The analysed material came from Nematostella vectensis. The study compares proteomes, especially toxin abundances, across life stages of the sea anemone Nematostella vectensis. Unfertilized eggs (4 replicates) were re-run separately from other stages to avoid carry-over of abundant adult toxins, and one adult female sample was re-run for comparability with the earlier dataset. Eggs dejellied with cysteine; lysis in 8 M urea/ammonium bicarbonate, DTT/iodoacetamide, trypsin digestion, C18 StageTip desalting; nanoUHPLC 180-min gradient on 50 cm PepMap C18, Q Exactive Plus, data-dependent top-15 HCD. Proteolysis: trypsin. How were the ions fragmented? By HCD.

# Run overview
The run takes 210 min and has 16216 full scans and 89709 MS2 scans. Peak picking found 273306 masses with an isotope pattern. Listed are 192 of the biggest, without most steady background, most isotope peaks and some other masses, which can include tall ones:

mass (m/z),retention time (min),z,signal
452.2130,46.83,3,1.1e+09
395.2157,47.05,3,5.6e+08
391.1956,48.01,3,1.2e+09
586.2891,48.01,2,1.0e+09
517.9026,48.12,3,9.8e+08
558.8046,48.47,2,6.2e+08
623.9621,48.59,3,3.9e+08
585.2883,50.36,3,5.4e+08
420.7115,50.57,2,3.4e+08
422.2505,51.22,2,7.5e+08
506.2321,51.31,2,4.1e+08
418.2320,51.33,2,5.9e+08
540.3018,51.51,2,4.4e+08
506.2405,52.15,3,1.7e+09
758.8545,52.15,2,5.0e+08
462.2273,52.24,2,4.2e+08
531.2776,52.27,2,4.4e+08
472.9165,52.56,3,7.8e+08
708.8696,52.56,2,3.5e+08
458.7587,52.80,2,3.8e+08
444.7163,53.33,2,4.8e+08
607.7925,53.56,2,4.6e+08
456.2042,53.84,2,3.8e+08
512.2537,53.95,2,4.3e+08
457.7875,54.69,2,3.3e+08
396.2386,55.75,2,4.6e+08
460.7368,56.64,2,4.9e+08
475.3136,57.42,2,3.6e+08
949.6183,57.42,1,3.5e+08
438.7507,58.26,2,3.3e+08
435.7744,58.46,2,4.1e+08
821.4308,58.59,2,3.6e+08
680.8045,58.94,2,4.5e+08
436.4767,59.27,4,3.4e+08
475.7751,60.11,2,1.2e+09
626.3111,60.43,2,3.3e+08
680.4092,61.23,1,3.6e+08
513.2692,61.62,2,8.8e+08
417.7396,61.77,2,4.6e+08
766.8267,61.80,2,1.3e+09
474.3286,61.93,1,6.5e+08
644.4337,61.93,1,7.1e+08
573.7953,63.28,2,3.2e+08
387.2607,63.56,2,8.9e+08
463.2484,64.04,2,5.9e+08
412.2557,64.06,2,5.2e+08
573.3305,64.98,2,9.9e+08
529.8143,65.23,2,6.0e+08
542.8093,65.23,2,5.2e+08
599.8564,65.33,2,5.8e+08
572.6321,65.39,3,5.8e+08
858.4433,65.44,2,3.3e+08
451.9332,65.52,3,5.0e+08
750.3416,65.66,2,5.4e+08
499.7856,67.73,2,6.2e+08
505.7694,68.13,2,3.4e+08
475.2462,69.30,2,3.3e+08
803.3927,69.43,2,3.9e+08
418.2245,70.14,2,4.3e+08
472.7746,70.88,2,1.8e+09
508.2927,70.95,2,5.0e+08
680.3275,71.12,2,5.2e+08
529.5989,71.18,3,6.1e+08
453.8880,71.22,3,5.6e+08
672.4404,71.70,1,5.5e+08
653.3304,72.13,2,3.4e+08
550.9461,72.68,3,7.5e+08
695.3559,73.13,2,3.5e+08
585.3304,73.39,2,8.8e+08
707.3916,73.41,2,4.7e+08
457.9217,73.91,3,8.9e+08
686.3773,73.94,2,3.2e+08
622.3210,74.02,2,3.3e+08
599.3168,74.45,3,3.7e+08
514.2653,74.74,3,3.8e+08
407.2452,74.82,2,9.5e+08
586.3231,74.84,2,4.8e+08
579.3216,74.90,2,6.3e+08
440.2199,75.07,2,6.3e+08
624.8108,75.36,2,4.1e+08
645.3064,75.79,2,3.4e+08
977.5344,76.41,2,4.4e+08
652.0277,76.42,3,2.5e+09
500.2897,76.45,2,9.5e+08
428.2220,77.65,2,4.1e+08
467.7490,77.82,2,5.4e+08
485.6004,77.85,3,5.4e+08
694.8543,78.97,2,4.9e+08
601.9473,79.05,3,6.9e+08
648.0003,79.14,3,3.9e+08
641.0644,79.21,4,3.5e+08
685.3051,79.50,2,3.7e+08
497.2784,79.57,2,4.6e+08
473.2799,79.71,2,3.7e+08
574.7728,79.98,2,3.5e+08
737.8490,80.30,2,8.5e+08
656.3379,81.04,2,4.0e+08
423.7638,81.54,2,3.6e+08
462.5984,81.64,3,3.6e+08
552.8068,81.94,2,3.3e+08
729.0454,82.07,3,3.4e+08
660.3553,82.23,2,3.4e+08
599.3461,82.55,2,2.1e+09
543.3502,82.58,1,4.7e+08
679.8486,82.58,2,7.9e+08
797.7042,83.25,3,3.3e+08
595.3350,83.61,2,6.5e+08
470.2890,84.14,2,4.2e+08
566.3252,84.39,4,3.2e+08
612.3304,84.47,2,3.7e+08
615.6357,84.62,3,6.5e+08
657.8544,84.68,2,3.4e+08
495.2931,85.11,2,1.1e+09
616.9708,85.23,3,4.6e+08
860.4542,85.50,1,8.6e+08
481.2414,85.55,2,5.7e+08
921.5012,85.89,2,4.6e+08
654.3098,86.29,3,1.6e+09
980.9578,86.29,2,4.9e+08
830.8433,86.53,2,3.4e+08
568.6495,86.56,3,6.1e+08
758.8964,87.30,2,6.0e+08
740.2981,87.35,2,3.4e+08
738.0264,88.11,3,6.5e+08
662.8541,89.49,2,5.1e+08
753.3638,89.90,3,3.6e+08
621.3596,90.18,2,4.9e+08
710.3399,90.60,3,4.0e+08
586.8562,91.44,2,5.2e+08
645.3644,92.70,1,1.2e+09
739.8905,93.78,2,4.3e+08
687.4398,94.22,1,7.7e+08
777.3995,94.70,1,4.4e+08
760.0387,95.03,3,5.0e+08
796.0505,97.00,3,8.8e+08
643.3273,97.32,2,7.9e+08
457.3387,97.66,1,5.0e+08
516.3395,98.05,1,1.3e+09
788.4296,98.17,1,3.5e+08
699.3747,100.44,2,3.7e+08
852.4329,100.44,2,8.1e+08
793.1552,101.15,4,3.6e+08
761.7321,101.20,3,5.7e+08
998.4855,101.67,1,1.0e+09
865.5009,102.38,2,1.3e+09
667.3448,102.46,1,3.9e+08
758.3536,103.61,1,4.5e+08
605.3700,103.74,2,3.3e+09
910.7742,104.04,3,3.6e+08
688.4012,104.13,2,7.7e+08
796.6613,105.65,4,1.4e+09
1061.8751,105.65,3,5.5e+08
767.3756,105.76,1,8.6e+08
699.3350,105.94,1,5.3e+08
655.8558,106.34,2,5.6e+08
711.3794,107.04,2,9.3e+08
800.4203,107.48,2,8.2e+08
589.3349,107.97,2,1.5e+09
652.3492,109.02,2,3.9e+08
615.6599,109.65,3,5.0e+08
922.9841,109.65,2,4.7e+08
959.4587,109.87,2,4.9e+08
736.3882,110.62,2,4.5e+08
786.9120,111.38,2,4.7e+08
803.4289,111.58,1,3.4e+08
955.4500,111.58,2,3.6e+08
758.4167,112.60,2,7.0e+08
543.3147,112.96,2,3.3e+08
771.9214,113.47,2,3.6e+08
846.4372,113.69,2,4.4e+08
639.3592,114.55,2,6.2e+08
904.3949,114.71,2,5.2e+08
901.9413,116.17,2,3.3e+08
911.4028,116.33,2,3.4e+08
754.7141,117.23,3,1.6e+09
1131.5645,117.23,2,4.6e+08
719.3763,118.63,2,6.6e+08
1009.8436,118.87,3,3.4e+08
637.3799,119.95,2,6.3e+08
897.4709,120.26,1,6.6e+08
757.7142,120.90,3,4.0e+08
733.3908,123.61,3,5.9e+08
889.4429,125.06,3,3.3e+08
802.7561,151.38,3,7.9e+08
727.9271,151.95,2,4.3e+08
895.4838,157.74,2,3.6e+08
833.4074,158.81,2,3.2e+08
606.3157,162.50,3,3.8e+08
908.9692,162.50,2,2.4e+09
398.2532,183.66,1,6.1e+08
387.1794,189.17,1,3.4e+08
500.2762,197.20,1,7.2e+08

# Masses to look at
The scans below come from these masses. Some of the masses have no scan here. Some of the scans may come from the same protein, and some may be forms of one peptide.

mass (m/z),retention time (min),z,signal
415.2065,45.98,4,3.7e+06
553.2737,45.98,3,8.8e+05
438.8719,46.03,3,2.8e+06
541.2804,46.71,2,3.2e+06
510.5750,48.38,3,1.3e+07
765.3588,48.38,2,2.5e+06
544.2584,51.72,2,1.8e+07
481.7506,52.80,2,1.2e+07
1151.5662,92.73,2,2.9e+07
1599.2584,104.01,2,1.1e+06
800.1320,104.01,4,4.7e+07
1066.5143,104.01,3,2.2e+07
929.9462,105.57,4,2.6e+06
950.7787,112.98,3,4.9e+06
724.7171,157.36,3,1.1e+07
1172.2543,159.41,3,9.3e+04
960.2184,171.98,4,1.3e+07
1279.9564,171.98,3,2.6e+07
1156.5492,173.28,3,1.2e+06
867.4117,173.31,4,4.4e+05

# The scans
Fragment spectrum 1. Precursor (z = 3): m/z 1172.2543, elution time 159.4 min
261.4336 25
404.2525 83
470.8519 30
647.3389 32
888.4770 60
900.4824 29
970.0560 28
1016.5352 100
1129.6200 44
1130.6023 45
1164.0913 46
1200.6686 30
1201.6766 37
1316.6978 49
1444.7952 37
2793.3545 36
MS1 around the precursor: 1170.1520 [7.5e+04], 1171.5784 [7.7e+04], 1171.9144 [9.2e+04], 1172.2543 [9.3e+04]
First choice: DVAPEGETLAETNANLDEITDLALQLQNETGVK via the M+3 peak [55%]
From: Xylose isomerase (NEMVEDRAFT_v1g229384, A7S4Q7), if the peptide is right
Fragment annotation: 404.2525 [y4] | 647.3389 [y6] | 888.4770 [y8] | 1016.5352 [y9] | 1129.6200 [y10] | 1200.6686 [y11] | 1201.6766 [y11 isotope]

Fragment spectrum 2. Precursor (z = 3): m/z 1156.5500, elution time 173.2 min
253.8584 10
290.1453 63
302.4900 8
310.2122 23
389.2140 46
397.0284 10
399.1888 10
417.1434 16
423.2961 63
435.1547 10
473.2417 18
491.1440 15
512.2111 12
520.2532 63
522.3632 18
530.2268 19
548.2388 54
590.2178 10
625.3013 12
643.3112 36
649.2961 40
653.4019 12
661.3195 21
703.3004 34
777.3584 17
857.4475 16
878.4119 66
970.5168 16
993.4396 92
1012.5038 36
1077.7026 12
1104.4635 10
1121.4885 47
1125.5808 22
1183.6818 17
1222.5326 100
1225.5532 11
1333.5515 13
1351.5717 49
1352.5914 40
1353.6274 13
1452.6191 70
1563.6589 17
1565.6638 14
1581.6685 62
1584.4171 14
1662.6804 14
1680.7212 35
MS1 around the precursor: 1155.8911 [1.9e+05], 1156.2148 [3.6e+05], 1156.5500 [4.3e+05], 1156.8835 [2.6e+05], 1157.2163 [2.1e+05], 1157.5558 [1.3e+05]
First choice: LDSTMLPVLLVMEDDIVETETQDTQEMVDR via the M+2 peak [99%]
From: Uncharacterized protein (NEMVEDRAFT_v1g203643, A7RXK8)
Fragment annotation: 290.1453 [y2] | 310.2122 [internal LPV] | 389.2140 [y3] | 399.1888 [b4-H2O] | 423.2961 [internal LPVL] | 435.1547 [internal DSTM] | 473.2417 [internal LVME] | 491.1440 [internal MEDD] | 520.2532 [y4] | 522.3632 [internal PVLLV] | 530.2268 [b5-H2O] | 548.2388 [b5] | 643.3112 [b6-H2O] | 649.2961 [y5] | 653.4019 [internal PVLLVM] | 661.3195 [b6] | 777.3584 [y6] | 857.4475 [b8] | 878.4119 [y7] | 970.5168 [b9] | 993.4396 [y8] | 1104.4635 [y9-NH3] | 1121.4885 [y9] | 1222.5326 [y10] | 1333.5515 [y11-H2O] | 1351.5717 [y11] | 1452.6191 [y12] | 1563.6589 [y13-H2O] | 1581.6685 [y13] | 1680.7212 [y14]

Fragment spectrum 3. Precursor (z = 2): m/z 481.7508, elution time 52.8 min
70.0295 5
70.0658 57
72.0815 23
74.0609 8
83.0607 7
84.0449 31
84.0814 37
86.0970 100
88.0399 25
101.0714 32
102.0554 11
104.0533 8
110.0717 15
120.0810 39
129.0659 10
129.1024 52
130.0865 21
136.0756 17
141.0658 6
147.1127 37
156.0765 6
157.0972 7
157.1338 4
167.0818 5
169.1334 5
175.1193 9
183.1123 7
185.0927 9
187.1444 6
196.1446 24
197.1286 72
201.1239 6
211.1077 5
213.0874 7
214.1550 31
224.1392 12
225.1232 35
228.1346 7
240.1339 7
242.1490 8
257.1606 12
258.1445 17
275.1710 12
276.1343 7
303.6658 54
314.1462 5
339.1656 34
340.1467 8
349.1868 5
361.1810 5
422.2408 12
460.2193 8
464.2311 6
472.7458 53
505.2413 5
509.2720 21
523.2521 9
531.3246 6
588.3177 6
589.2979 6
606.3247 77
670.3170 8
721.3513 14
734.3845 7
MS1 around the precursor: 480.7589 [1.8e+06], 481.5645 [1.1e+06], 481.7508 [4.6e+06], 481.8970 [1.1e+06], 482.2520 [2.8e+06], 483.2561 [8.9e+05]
First choice: QLDPSFQK [99%]
From: Uncharacterized protein (NEMVEDRAFT_v1g203643, A7RXK8)
Fragment annotation: 70.0658 [imm(P)] | 84.0449 [imm(Q-NH3)] | 84.0814 [imm(K-NH3)] | 86.0970 [imm(L/I)] | 88.0399 [imm(D)] | 101.0714 [a1] | 120.0810 [imm(F)] | 129.1024 [y1-H2O] | 130.0865 [y1-NH3] | 147.1127 [y1] | 157.0972 [internal PS-CO] | 167.0818 [internal PS-H2O] | 185.0927 [internal PS] | 213.0874 [internal DP] | 214.1550 [a2] | 224.1392 [b2-H2O] | 225.1232 [b2-NH3] | 242.1490 [b2] | 257.1606 [y2-H2O] | 258.1445 [y2-NH3] | 275.1710 [y2] | 276.1343 [internal FQ] | 303.6658 [y5^2] | 339.1656 [b3-H2O] | 340.1467 [b3-NH3] | 361.1810 [y6^2] | 422.2408 [y3] | 460.2193 [internal PSFQ] | 472.7458 [precursor-H2O^2] | 509.2720 [y4] | 523.2521 [b5-H2O] | 588.3177 [y5-H2O] | 589.2979 [y5-NH3] | 606.3247 [y5] | 670.3170 [b6-H2O] | 721.3513 [y6]

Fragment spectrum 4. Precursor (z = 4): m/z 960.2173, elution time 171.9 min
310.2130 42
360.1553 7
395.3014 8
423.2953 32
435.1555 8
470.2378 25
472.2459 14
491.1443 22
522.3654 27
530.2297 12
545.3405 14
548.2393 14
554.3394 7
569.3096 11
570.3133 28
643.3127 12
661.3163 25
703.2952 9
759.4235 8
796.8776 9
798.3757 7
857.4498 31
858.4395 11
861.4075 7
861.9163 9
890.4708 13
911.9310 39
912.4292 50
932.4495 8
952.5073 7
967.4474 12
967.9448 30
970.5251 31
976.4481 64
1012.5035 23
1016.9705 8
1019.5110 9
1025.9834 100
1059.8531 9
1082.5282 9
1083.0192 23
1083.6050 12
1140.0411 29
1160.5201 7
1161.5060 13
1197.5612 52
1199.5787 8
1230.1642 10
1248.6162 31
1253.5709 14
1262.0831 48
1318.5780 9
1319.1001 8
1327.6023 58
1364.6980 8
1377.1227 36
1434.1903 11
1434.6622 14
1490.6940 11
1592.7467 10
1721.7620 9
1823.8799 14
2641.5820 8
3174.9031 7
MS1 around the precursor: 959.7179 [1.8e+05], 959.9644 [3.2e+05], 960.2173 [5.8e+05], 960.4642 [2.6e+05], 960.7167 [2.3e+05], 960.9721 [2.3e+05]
First choice: LDSTMLPVLLVMEDDIVETETQDTQEMVDRLEK via the M+2 peak [99%]
From: Uncharacterized protein (NEMVEDRAFT_v1g203643, A7RXK8)
Fragment annotation: 310.2130 [internal LPV] | 423.2953 [internal LPVL] | 435.1555 [internal DSTM] | 491.1443 [internal MEDD] | 522.3654 [internal PVLLV] | 530.2297 [b5-H2O] | 545.3405 [y4] | 548.2393 [b5] | 643.3127 [b6-H2O] | 661.3163 [b6] | 759.4235 [y6] | 796.8776 [y13^2] | 857.4498 [b8] | 861.4075 [y14^2] | 861.9163 [y14^2 isotope] | 890.4708 [y7] | 911.9310 [y15^2] | 912.4292 [y15^2 isotope] | 952.5073 [b9-H2O] | 967.4474 [y16-H2O^2] | 967.9448 [y16-NH3^2] | 970.5251 [b9] | 976.4481 [y16^2] | 1016.9705 [y17-H2O^2] | 1019.5110 [y8] | 1025.9834 [y17^2] | 1082.5282 [y18^2] | 1083.6050 [b10] | 1140.0411 [y19^2] | 1197.5612 [y20^2] | 1248.6162 [y10] | 1253.5709 [y21-NH3^2] | 1262.0831 [y21^2] | 1318.5780 [y22-H2O^2] | 1319.1001 [y22-NH3^2] | 1327.6023 [y22^2] | 1377.1227 [y23^2] | 1592.7467 [y13]

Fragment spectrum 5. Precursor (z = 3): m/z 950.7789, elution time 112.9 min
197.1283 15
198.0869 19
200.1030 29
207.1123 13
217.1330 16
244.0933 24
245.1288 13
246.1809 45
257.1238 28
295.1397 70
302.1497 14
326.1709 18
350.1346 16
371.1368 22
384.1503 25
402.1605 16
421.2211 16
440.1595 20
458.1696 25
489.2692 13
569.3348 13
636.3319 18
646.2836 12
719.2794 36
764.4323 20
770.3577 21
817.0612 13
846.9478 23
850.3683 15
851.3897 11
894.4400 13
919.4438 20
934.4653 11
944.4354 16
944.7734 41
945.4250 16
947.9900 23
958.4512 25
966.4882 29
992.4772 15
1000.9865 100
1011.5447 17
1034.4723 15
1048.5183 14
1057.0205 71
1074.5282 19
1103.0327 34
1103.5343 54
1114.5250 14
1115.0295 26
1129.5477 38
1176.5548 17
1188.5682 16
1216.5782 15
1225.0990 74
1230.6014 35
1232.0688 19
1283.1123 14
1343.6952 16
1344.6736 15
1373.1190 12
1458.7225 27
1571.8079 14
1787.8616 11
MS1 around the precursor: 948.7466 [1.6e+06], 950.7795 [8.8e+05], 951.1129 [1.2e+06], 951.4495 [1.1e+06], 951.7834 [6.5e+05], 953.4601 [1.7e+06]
First choice: GTGADPFGFPTLTRPWDDGSNSLENAK [90%]
From: Xylose isomerase (NEMVEDRAFT_v1g229384, A7S4Q7)
Fragment annotation: 198.0869 [b3-H2O] | 244.0933 [internal GAD] | 302.1497 [internal PFG] | 384.1503 [b5-H2O] | 402.1605 [b5] | 646.2836 [b7] | 850.3683 [b9] | 919.4438 [y9] | 944.7734 [precursor-H2O^3] | 992.4772 [y18-NH3^2] | 1000.9865 [y18^2] | 1034.4723 [y10] | 1074.5282 [y19^2] | 1103.0327 [y20^2] | 1103.5343 [y20^2 isotope] | 1176.5548 [y21^2] | 1216.5782 [y22-NH3^2] | 1225.0990 [y22^2]
Further peaks fit a co-eluting peptide: QAGMSFDPVESELDLTYSDKFQDVK, charge 3, m/z 950.44; its peaks: 200.1030 [b2] | 246.1809 [y2] | 257.1238 [b3] | 489.2692 [y4] | 636.3319 [y5] | 764.4323 [y6] | 966.4882 [y8] | 1129.5477 [y9] | 1230.6014 [y10] | 1787.8616 [y15]

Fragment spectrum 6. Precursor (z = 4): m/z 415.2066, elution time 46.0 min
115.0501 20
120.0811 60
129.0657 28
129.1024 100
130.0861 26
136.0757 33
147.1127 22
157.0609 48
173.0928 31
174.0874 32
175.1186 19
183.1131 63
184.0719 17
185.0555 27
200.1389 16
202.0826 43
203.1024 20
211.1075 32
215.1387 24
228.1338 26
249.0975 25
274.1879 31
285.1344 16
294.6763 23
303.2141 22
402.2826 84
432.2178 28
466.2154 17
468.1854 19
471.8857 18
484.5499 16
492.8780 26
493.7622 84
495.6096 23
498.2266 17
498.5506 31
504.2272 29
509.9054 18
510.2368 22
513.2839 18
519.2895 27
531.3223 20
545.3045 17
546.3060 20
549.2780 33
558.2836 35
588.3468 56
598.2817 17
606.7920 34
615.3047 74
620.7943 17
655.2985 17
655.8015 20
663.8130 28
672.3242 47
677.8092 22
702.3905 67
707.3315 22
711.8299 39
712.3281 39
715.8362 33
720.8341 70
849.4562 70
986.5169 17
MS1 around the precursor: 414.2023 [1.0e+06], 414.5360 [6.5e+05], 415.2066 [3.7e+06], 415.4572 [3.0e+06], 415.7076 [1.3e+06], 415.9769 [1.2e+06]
First choice: LNSNNEHFNGEVRK [99%]
From: Uncharacterized protein (NEMVEDRAFT_v1g203643, A7RXK8)
Fragment annotation: 120.0811 [imm(F)] | 129.1024 [y1-H2O] | 130.0861 [y1-NH3] | 147.1127 [y1] | 174.0874 [internal NS-CO] | 184.0719 [internal NS-H2O] | 200.1389 [a2] | 202.0826 [internal NS] | 211.1075 [b2-NH3] | 228.1338 [b2] | 285.1344 [internal HF] | 294.6763 [y5^2] | 303.2141 [y2] | 402.2826 [y3] | 493.7622 [y8^2] | 531.3223 [y4] | 549.2780 [y9-H2O^2] | 558.2836 [y9^2] | 588.3468 [y5] | 606.7920 [y10-NH3^2] | 615.3047 [y10^2] | 663.8130 [y11-NH3^2] | 672.3242 [y11^2] | 702.3905 [y6] | 707.3315 [y12-NH3^2] | 715.8362 [y12^2] | 849.4562 [y7] | 986.5169 [y8]

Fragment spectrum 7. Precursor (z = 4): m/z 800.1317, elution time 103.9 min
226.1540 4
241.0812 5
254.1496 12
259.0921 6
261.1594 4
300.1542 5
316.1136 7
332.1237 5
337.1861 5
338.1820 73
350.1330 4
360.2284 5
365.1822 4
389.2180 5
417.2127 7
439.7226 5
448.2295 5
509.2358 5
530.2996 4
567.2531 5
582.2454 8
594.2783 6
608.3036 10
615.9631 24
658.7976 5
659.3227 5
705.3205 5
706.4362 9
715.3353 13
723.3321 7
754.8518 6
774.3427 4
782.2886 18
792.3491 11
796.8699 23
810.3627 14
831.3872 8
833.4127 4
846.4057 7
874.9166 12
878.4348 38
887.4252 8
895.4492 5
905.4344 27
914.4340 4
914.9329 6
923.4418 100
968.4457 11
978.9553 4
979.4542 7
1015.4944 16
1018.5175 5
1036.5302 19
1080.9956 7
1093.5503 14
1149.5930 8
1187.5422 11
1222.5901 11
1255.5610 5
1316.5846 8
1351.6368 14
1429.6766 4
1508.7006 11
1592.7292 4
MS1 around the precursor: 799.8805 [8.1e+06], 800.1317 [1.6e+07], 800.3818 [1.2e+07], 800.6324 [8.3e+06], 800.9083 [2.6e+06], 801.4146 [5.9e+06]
First choice: ELEHVDSLLGEEPGVYLEGDHPTINDYR via the M+1 peak [99%]
From: Uncharacterized protein (NEMVEDRAFT_v1g203643, A7RXK8)
Fragment annotation: 241.0812 [internal EE-H2O] | 254.1496 [internal PGV] | 259.0921 [internal EE] | 300.1542 [internal LGE] | 316.1136 [internal GEE] | 338.1820 [y2] | 417.2127 [internal PGVY] | 439.7226 [y7^2] | 509.2358 [b4] | 530.2996 [internal PGVYL] | 567.2531 [y4] | 594.2783 [y10^2] | 608.3036 [b5] | 615.9631 [y16^3] | 658.7976 [y11^2] | 705.3205 [b6-H2O] | 715.3353 [y12^2] | 723.3321 [b6] | 792.3491 [b7-H2O] | 796.8699 [y13^2] | 810.3627 [b7] | 846.4057 [y14^2] | 874.9166 [y15^2] | 878.4348 [y7] | 895.4492 [a8] | 905.4344 [b8-H2O] | 914.4340 [y16-H2O^2] | 914.9329 [y16-NH3^2] | 923.4418 [b8] | 978.9553 [y17-H2O^2] | 979.4542 [y17-NH3^2] | 1015.4944 [y8] | 1018.5175 [b9-H2O] | 1036.5302 [b9] | 1080.9956 [y19^2] | 1093.5503 [b10] | 1187.5422 [y10] | 1222.5901 [b11] | 1316.5846 [y11] | 1351.6368 [b12] | 1429.6766 [y12] | 1592.7292 [y13]

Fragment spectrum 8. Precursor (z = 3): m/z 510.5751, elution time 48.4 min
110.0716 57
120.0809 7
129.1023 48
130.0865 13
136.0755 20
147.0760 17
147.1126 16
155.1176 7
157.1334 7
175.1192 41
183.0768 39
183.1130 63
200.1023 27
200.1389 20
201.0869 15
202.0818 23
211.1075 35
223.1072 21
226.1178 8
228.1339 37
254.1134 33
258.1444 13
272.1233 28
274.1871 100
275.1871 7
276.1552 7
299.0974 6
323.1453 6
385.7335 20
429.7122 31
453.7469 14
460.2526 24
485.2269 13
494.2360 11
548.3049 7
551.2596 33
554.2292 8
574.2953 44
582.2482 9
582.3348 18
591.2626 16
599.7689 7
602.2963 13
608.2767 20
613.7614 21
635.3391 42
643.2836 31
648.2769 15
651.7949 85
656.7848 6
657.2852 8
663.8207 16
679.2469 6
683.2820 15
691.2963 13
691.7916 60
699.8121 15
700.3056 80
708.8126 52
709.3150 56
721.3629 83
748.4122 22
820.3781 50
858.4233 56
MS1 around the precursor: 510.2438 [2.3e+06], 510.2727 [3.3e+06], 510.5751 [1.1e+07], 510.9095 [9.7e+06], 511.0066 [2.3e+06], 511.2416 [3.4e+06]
Relative to scan 6, the neutral mass is about 128.09 Da lighter. Shared peaks include scan 6's b2. Shifted by that mass: scan 6's y2 to 175.1192 (y1 here), y3 to 274.1871 (y2 here), y5 to 460.2526 (y4 here), y6 to 574.2953 (y5 here), y7 to 721.3629 (y6 here).
First choice: LNSNNEHFNGEVR [99%]
From: Uncharacterized protein (NEMVEDRAFT_v1g203643, A7RXK8)
Fragment annotation: 110.0716 [imm(H)] | 120.0809 [imm(F)] | 175.1192 [y1] | 200.1389 [a2] | 202.0818 [internal NS] | 211.1075 [b2-NH3] | 228.1339 [b2] | 274.1871 [y2] | 429.7122 [y7^2] | 460.2526 [y4] | 485.2269 [y8-H2O^2] | 494.2360 [y8^2] | 551.2596 [y9^2] | 574.2953 [y5] | 599.7689 [y10-NH3^2] | 608.2767 [y10^2] | 643.2836 [y11-NH3^2] | 651.7949 [y11^2] | 699.8121 [y12-H2O^2] | 700.3056 [y12-NH3^2] | 708.8126 [y12^2] | 709.3150 [y12^2 isotope] | 721.3629 [y6] | 858.4233 [y7]

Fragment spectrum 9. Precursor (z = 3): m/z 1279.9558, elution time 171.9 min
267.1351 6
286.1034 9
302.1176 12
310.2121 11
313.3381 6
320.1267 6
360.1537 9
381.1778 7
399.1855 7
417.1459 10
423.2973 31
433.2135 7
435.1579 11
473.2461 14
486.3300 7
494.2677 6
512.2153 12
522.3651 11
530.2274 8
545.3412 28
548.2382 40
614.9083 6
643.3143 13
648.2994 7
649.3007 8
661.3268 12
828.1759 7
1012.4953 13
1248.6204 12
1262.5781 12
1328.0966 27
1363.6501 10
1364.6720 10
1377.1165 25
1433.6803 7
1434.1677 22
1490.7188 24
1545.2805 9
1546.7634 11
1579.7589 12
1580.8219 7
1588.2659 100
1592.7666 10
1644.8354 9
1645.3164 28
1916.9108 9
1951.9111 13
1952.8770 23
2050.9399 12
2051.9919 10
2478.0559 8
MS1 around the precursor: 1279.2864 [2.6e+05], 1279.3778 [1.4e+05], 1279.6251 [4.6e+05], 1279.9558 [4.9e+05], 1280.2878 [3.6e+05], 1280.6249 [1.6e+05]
First choice: LDSTMLPVLLVMEDDIVETETQDTQEMVDRLEK via the M+2 peak [90%]
From: Uncharacterized protein (NEMVEDRAFT_v1g203643, A7RXK8)
Fragment annotation: 302.1176 [internal STM-H2O] | 310.2121 [internal LPV] | 320.1267 [internal STM] | 399.1855 [b4-H2O] | 423.2973 [internal LPVL] | 433.2135 [internal STML] | 435.1579 [internal DSTM] | 473.2461 [internal LVME] | 522.3651 [internal PVLLV] | 530.2274 [b5-H2O] | 545.3412 [y4] | 548.2382 [b5] | 643.3143 [b6-H2O] | 661.3268 [b6] | 1248.6204 [y10] | 1363.6501 [y11] | 1377.1165 [y23^2] | 1433.6803 [y24^2] | 1579.7589 [y27-NH3^2] | 1588.2659 [y27^2] | 1592.7666 [y13] | 1644.8354 [y28^2] | 1951.9111 [y16] | 2050.9399 [y17]

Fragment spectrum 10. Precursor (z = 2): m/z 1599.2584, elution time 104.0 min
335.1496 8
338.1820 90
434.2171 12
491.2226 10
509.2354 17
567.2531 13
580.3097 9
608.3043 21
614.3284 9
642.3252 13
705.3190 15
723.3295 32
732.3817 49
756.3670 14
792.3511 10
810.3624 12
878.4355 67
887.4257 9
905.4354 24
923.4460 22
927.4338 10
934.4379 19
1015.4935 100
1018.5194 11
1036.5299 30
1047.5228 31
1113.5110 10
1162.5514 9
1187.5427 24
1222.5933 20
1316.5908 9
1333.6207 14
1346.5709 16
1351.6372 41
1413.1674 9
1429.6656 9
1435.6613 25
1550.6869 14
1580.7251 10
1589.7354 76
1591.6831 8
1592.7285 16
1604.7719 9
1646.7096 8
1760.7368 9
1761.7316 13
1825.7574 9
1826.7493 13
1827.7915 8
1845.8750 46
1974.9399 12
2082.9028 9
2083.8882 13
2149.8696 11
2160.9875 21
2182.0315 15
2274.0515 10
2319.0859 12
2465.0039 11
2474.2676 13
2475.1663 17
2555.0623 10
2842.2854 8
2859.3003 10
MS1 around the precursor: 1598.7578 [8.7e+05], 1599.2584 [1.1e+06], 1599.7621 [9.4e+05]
First choice: ELEHVDSLLGEEPGVYLEGDHPTINDYR via the M+1 peak [99%]
From: Uncharacterized protein (NEMVEDRAFT_v1g203643, A7RXK8)
Fragment annotation: 338.1820 [y2] | 491.2226 [b4-H2O] | 509.2354 [b4] | 567.2531 [y4] | 580.3097 [a5] | 608.3043 [b5] | 705.3190 [b6-H2O] | 723.3295 [b6] | 792.3511 [b7-H2O] | 810.3624 [b7] | 878.4355 [y7] | 905.4354 [b8-H2O] | 923.4460 [b8] | 1015.4935 [y8] | 1018.5194 [b9-H2O] | 1036.5299 [b9] | 1187.5427 [y10] | 1222.5933 [b11] | 1316.5908 [y11] | 1333.6207 [b12-H2O] | 1351.6372 [b12] | 1413.1674 [y25^2] | 1429.6656 [y12] | 1589.7354 [precursor-H2O^2] | 1592.7285 [y13] | 1604.7719 [b15] | 1845.8750 [y16] | 2160.9875 [y19] | 2182.0315 [b20] | 2274.0515 [y20] | 2319.0859 [b21] | 2842.2854 [b26-NH3]

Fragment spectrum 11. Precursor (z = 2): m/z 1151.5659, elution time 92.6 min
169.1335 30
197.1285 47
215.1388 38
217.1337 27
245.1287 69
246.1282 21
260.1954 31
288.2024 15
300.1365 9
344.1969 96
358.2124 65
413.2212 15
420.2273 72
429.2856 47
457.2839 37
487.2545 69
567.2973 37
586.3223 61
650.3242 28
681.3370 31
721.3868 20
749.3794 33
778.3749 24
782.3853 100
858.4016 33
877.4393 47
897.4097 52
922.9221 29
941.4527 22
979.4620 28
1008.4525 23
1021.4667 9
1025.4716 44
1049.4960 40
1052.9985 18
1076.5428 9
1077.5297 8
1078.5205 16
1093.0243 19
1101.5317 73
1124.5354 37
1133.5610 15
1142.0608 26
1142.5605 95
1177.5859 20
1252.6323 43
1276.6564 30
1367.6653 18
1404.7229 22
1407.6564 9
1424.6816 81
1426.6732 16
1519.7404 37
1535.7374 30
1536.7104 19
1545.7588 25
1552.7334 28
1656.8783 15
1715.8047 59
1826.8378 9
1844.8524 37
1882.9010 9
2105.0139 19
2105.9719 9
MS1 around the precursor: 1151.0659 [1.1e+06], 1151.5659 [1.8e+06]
First choice: none found

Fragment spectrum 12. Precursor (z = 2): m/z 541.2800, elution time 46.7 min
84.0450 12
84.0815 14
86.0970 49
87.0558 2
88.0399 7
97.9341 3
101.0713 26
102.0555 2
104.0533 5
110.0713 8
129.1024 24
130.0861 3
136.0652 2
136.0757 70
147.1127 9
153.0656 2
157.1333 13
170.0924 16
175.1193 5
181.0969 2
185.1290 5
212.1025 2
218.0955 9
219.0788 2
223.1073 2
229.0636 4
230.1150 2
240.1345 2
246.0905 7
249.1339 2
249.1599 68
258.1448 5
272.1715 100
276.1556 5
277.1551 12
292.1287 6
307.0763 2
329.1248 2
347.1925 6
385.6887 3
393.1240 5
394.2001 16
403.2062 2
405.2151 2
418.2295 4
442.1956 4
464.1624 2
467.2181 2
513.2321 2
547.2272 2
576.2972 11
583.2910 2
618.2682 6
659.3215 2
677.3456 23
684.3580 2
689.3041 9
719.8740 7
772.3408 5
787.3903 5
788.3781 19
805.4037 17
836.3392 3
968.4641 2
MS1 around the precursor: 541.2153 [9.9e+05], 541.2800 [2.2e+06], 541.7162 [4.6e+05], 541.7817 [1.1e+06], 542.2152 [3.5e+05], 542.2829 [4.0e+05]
First choice: LYQTGTAAEK [99%]
From: Uncharacterized protein (NEMVEDRAFT_v1g203643, A7RXK8)
Fragment annotation: 84.0450 [imm(E-H2O)] | 84.0815 [imm(K-NH3)] | 86.0970 [imm(L/I)] | 101.0713 [imm(Q)] | 102.0555 [imm(E)] | 129.1024 [y1-H2O] | 130.0861 [y1-NH3] | 136.0757 [imm(Y)] | 147.1127 [y1] | 212.1025 [internal QT-H2O] | 230.1150 [internal QT] | 249.1599 [a2] | 258.1448 [y2-H2O] | 276.1556 [y2] | 277.1551 [b2] | 292.1287 [internal YQ] | 347.1925 [y3] | 394.2001 [y8-H2O^2] | 403.2062 [y8^2] | 405.2151 [b3] | 418.2295 [y4] | 576.2972 [y6] | 677.3456 [y7] | 787.3903 [y8-H2O] | 805.4037 [y8] | 968.4641 [y9]

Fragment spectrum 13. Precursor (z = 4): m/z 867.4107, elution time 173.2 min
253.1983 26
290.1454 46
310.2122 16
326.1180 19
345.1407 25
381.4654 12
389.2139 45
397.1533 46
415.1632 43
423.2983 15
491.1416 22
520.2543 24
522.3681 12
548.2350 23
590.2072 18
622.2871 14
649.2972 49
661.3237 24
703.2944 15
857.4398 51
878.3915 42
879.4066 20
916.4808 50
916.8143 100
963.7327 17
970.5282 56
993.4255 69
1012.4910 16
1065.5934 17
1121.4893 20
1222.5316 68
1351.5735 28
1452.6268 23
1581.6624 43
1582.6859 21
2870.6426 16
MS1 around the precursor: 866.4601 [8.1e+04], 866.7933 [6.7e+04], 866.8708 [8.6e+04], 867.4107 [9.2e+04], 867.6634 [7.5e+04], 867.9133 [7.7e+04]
First choice: LDSTMLPVLLVMEDDIVETETQDTQEMVDR via the M+1 peak [99%]
From: Uncharacterized protein (NEMVEDRAFT_v1g203643, A7RXK8)
Fragment annotation: 290.1454 [y2] | 310.2122 [internal LPV] | 345.1407 [internal TQD] | 389.2139 [y3] | 423.2983 [internal LPVL] | 491.1416 [internal MEDD] | 520.2543 [y4] | 522.3681 [internal PVLLV] | 548.2350 [b5] | 649.2972 [y5] | 661.3237 [b6] | 857.4398 [b8] | 878.3915 [y7] | 970.5282 [b9] | 993.4255 [y8] | 1065.5934 [b10-H2O] | 1121.4893 [y9] | 1222.5316 [y10] | 1351.5735 [y11] | 1452.6268 [y12] | 1581.6624 [y13]

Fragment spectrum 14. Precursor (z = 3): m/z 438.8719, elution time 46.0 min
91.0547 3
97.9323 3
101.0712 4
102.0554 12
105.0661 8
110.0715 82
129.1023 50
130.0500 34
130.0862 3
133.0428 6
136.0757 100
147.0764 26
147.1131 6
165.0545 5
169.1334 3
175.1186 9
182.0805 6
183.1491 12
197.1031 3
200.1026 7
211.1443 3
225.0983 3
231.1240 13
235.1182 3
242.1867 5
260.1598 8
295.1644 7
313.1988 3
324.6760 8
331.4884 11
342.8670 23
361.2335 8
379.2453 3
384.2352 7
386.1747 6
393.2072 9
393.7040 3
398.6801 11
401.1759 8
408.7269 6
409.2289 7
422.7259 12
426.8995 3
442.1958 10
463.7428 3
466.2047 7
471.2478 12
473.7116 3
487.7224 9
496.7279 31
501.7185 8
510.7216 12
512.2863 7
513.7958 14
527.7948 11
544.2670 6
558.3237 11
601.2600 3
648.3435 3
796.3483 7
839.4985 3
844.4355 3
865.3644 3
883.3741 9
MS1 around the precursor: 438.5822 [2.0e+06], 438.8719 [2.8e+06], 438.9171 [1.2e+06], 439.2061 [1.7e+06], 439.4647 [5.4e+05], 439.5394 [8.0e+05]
First choice: RVGAC[Carbamidomethyl]HDSHYL [65%]
From: Uncharacterized protein (NEMVEDRAFT_v1g203643, A7RXK8), if the peptide is right
Fragment annotation: 110.0715 [imm(H)] | 133.0428 [imm(C(cam))] | 136.0757 [imm(Y)] | 295.1644 [y2] | 313.1988 [b3] | 384.2352 [b4] | 386.1747 [y6^2] | 398.6801 [b7^2] | 442.1958 [b8^2] | 510.7216 [b9^2] | 544.2670 [b5] | 796.3483 [b7] | 865.3644 [b8-H2O] | 883.3741 [b8]

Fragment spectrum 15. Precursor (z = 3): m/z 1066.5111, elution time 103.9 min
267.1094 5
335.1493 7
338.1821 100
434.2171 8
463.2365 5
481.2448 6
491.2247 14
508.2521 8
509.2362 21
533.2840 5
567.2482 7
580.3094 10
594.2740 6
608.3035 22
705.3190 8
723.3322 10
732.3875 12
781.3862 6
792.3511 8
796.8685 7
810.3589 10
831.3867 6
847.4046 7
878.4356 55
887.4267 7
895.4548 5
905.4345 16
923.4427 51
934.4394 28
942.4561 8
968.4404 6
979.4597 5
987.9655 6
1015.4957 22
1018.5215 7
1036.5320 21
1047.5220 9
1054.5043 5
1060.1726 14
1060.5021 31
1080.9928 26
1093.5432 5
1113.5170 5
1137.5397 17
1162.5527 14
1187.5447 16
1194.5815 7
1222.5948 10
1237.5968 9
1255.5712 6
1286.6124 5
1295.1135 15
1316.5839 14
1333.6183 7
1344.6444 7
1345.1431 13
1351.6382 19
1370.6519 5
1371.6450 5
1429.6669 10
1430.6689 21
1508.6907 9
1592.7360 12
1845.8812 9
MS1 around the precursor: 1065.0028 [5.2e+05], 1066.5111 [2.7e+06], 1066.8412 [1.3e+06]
First choice: ELEHVDSLLGEEPGVYLEGDHPTINDYR via the M+1 peak [99%]
From: Uncharacterized protein (NEMVEDRAFT_v1g203643, A7RXK8)
Fragment annotation: 267.1094 [internal EH] | 338.1821 [y2] | 491.2247 [b4-H2O] | 508.2521 [y8^2] | 509.2362 [b4] | 567.2482 [y4] | 580.3094 [a5] | 594.2740 [y10^2] | 608.3035 [b5] | 705.3190 [b6-H2O] | 723.3322 [b6] | 781.3862 [y6] | 792.3511 [b7-H2O] | 796.8685 [y13^2] | 810.3589 [b7] | 878.4356 [y7] | 895.4548 [a8] | 905.4345 [b8-H2O] | 923.4427 [b8] | 942.4561 [y25^3] | 979.4597 [y17-NH3^2] | 987.9655 [y17^2] | 1015.4957 [y8] | 1018.5215 [b9-H2O] | 1036.5320 [b9] | 1060.1726 [precursor-H2O^3] | 1060.5021 [precursor-NH3^3] | 1080.9928 [y19^2] | 1093.5432 [b10] | 1137.5397 [y20^2] | 1187.5447 [y10] | 1222.5948 [b11] | 1237.5968 [y22^2] | 1295.1135 [y23^2] | 1316.5839 [y11] | 1333.6183 [b12-H2O] | 1344.6444 [y24^2] | 1345.1431 [y24^2 isotope] | 1351.6382 [b12] | 1429.6669 [y12] | 1430.6689 [b13-H2O] | 1592.7360 [y13] | 1845.8812 [y16]

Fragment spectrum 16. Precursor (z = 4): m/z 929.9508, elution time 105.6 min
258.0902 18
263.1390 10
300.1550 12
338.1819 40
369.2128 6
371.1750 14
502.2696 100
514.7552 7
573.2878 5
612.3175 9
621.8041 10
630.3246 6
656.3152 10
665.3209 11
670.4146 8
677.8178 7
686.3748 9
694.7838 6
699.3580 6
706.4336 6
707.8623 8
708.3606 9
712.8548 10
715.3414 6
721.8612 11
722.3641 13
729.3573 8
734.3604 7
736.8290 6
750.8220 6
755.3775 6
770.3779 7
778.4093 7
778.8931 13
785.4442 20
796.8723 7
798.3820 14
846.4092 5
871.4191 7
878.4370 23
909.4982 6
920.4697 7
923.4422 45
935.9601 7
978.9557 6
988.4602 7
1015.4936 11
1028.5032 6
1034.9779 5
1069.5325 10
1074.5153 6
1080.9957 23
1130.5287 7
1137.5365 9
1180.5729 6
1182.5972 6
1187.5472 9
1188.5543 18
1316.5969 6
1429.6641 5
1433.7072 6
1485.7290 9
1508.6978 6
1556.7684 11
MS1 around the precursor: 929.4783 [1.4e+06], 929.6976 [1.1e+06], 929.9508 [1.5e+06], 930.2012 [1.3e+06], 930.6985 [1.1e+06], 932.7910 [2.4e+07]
First choice: VYEKELEHVDSLLGEEPGVYLEGDHPTINDYR via the M+1 peak [99%]
From: Uncharacterized protein (NEMVEDRAFT_v1g203643, A7RXK8)
Fragment annotation: 263.1390 [b2] | 300.1550 [internal LGE] | 338.1819 [y2] | 502.2696 [b4-H2O] | 514.7552 [b8^2] | 621.8041 [b10^2] | 656.3152 [b11-H2O^2] | 665.3209 [b11^2] | 712.8548 [b12-H2O^2] | 715.3414 [y12^2] | 721.8612 [b12^2] | 722.3641 [b12^2 isotope] | 778.4093 [b13^2] | 796.8723 [y13^2] | 846.4092 [y14^2] | 878.4370 [y7] | 923.4422 [y16^2] | 935.9601 [b16^2] | 978.9557 [y17-H2O^2] | 1015.4936 [y8] | 1028.5032 [b8] | 1080.9957 [y19^2] | 1130.5287 [y9] | 1137.5365 [y20^2] | 1187.5472 [y10] | 1188.5543 [y10 isotope] | 1316.5969 [y11] | 1429.6641 [y12]

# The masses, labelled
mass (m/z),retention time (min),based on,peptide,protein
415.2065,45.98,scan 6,LNSNNEHFNGEVRK,Uncharacterized protein (A7RXK8)
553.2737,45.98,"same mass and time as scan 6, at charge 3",LNSNNEHFNGEVRK,Uncharacterized protein (A7RXK8)
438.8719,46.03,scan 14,RVGAC[Carbamidomethyl]HDSHYL (uncertain),"Uncharacterized protein (A7RXK8), if the peptide is right"
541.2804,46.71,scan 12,LYQTGTAAEK,Uncharacterized protein (A7RXK8)
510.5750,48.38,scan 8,LNSNNEHFNGEVR,Uncharacterized protein (A7RXK8)
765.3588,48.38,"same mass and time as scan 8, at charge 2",LNSNNEHFNGEVR,Uncharacterized protein (A7RXK8)
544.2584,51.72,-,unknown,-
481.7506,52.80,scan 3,QLDPSFQK,Uncharacterized protein (A7RXK8)
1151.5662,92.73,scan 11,unknown,-
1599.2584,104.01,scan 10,ELEHVDSLLGEEPGVYLEGDHPTINDYR via the M+1 peak,Uncharacterized protein (A7RXK8)
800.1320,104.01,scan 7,ELEHVDSLLGEEPGVYLEGDHPTINDYR via the M+1 peak,Uncharacterized protein (A7RXK8)
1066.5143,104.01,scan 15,ELEHVDSLLGEEPGVYLEGDHPTINDYR via the M+1 peak,Uncharacterized protein (A7RXK8)
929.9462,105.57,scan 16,VYEKELEHVDSLLGEEPGVYLEGDHPTINDYR via the M+1 peak,Uncharacterized protein (A7RXK8)
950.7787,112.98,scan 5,GTGADPFGFPTLTRPWDDGSNSLENAK,Xylose isomerase (A7S4Q7)
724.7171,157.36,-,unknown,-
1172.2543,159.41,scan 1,DVAPEGETLAETNANLDEITDLALQLQNETGVK via the M+3 peak (uncertain),"Xylose isomerase (A7S4Q7), if the peptide is right"
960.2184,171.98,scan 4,LDSTMLPVLLVMEDDIVETETQDTQEMVDRLEK via the M+2 peak,Uncharacterized protein (A7RXK8)
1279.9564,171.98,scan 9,LDSTMLPVLLVMEDDIVETETQDTQEMVDRLEK via the M+2 peak,Uncharacterized protein (A7RXK8)
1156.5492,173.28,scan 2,LDSTMLPVLLVMEDDIVETETQDTQEMVDR via the M+2 peak,Uncharacterized protein (A7RXK8)
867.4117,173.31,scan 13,LDSTMLPVLLVMEDDIVETETQDTQEMVDR via the M+1 peak,Uncharacterized protein (A7RXK8)

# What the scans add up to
- Scans 2, 3, 4, 6, 7, 8, 9, 10, 12, 13, 15 and 16: 8 peptides of Uncharacterized protein (NEMVEDRAFT_v1g203643, A7RXK8). These scans cover residues 56-96, 102-115, 135-166 and 171-180 of its 642 residues. Scan 14 may belong here too.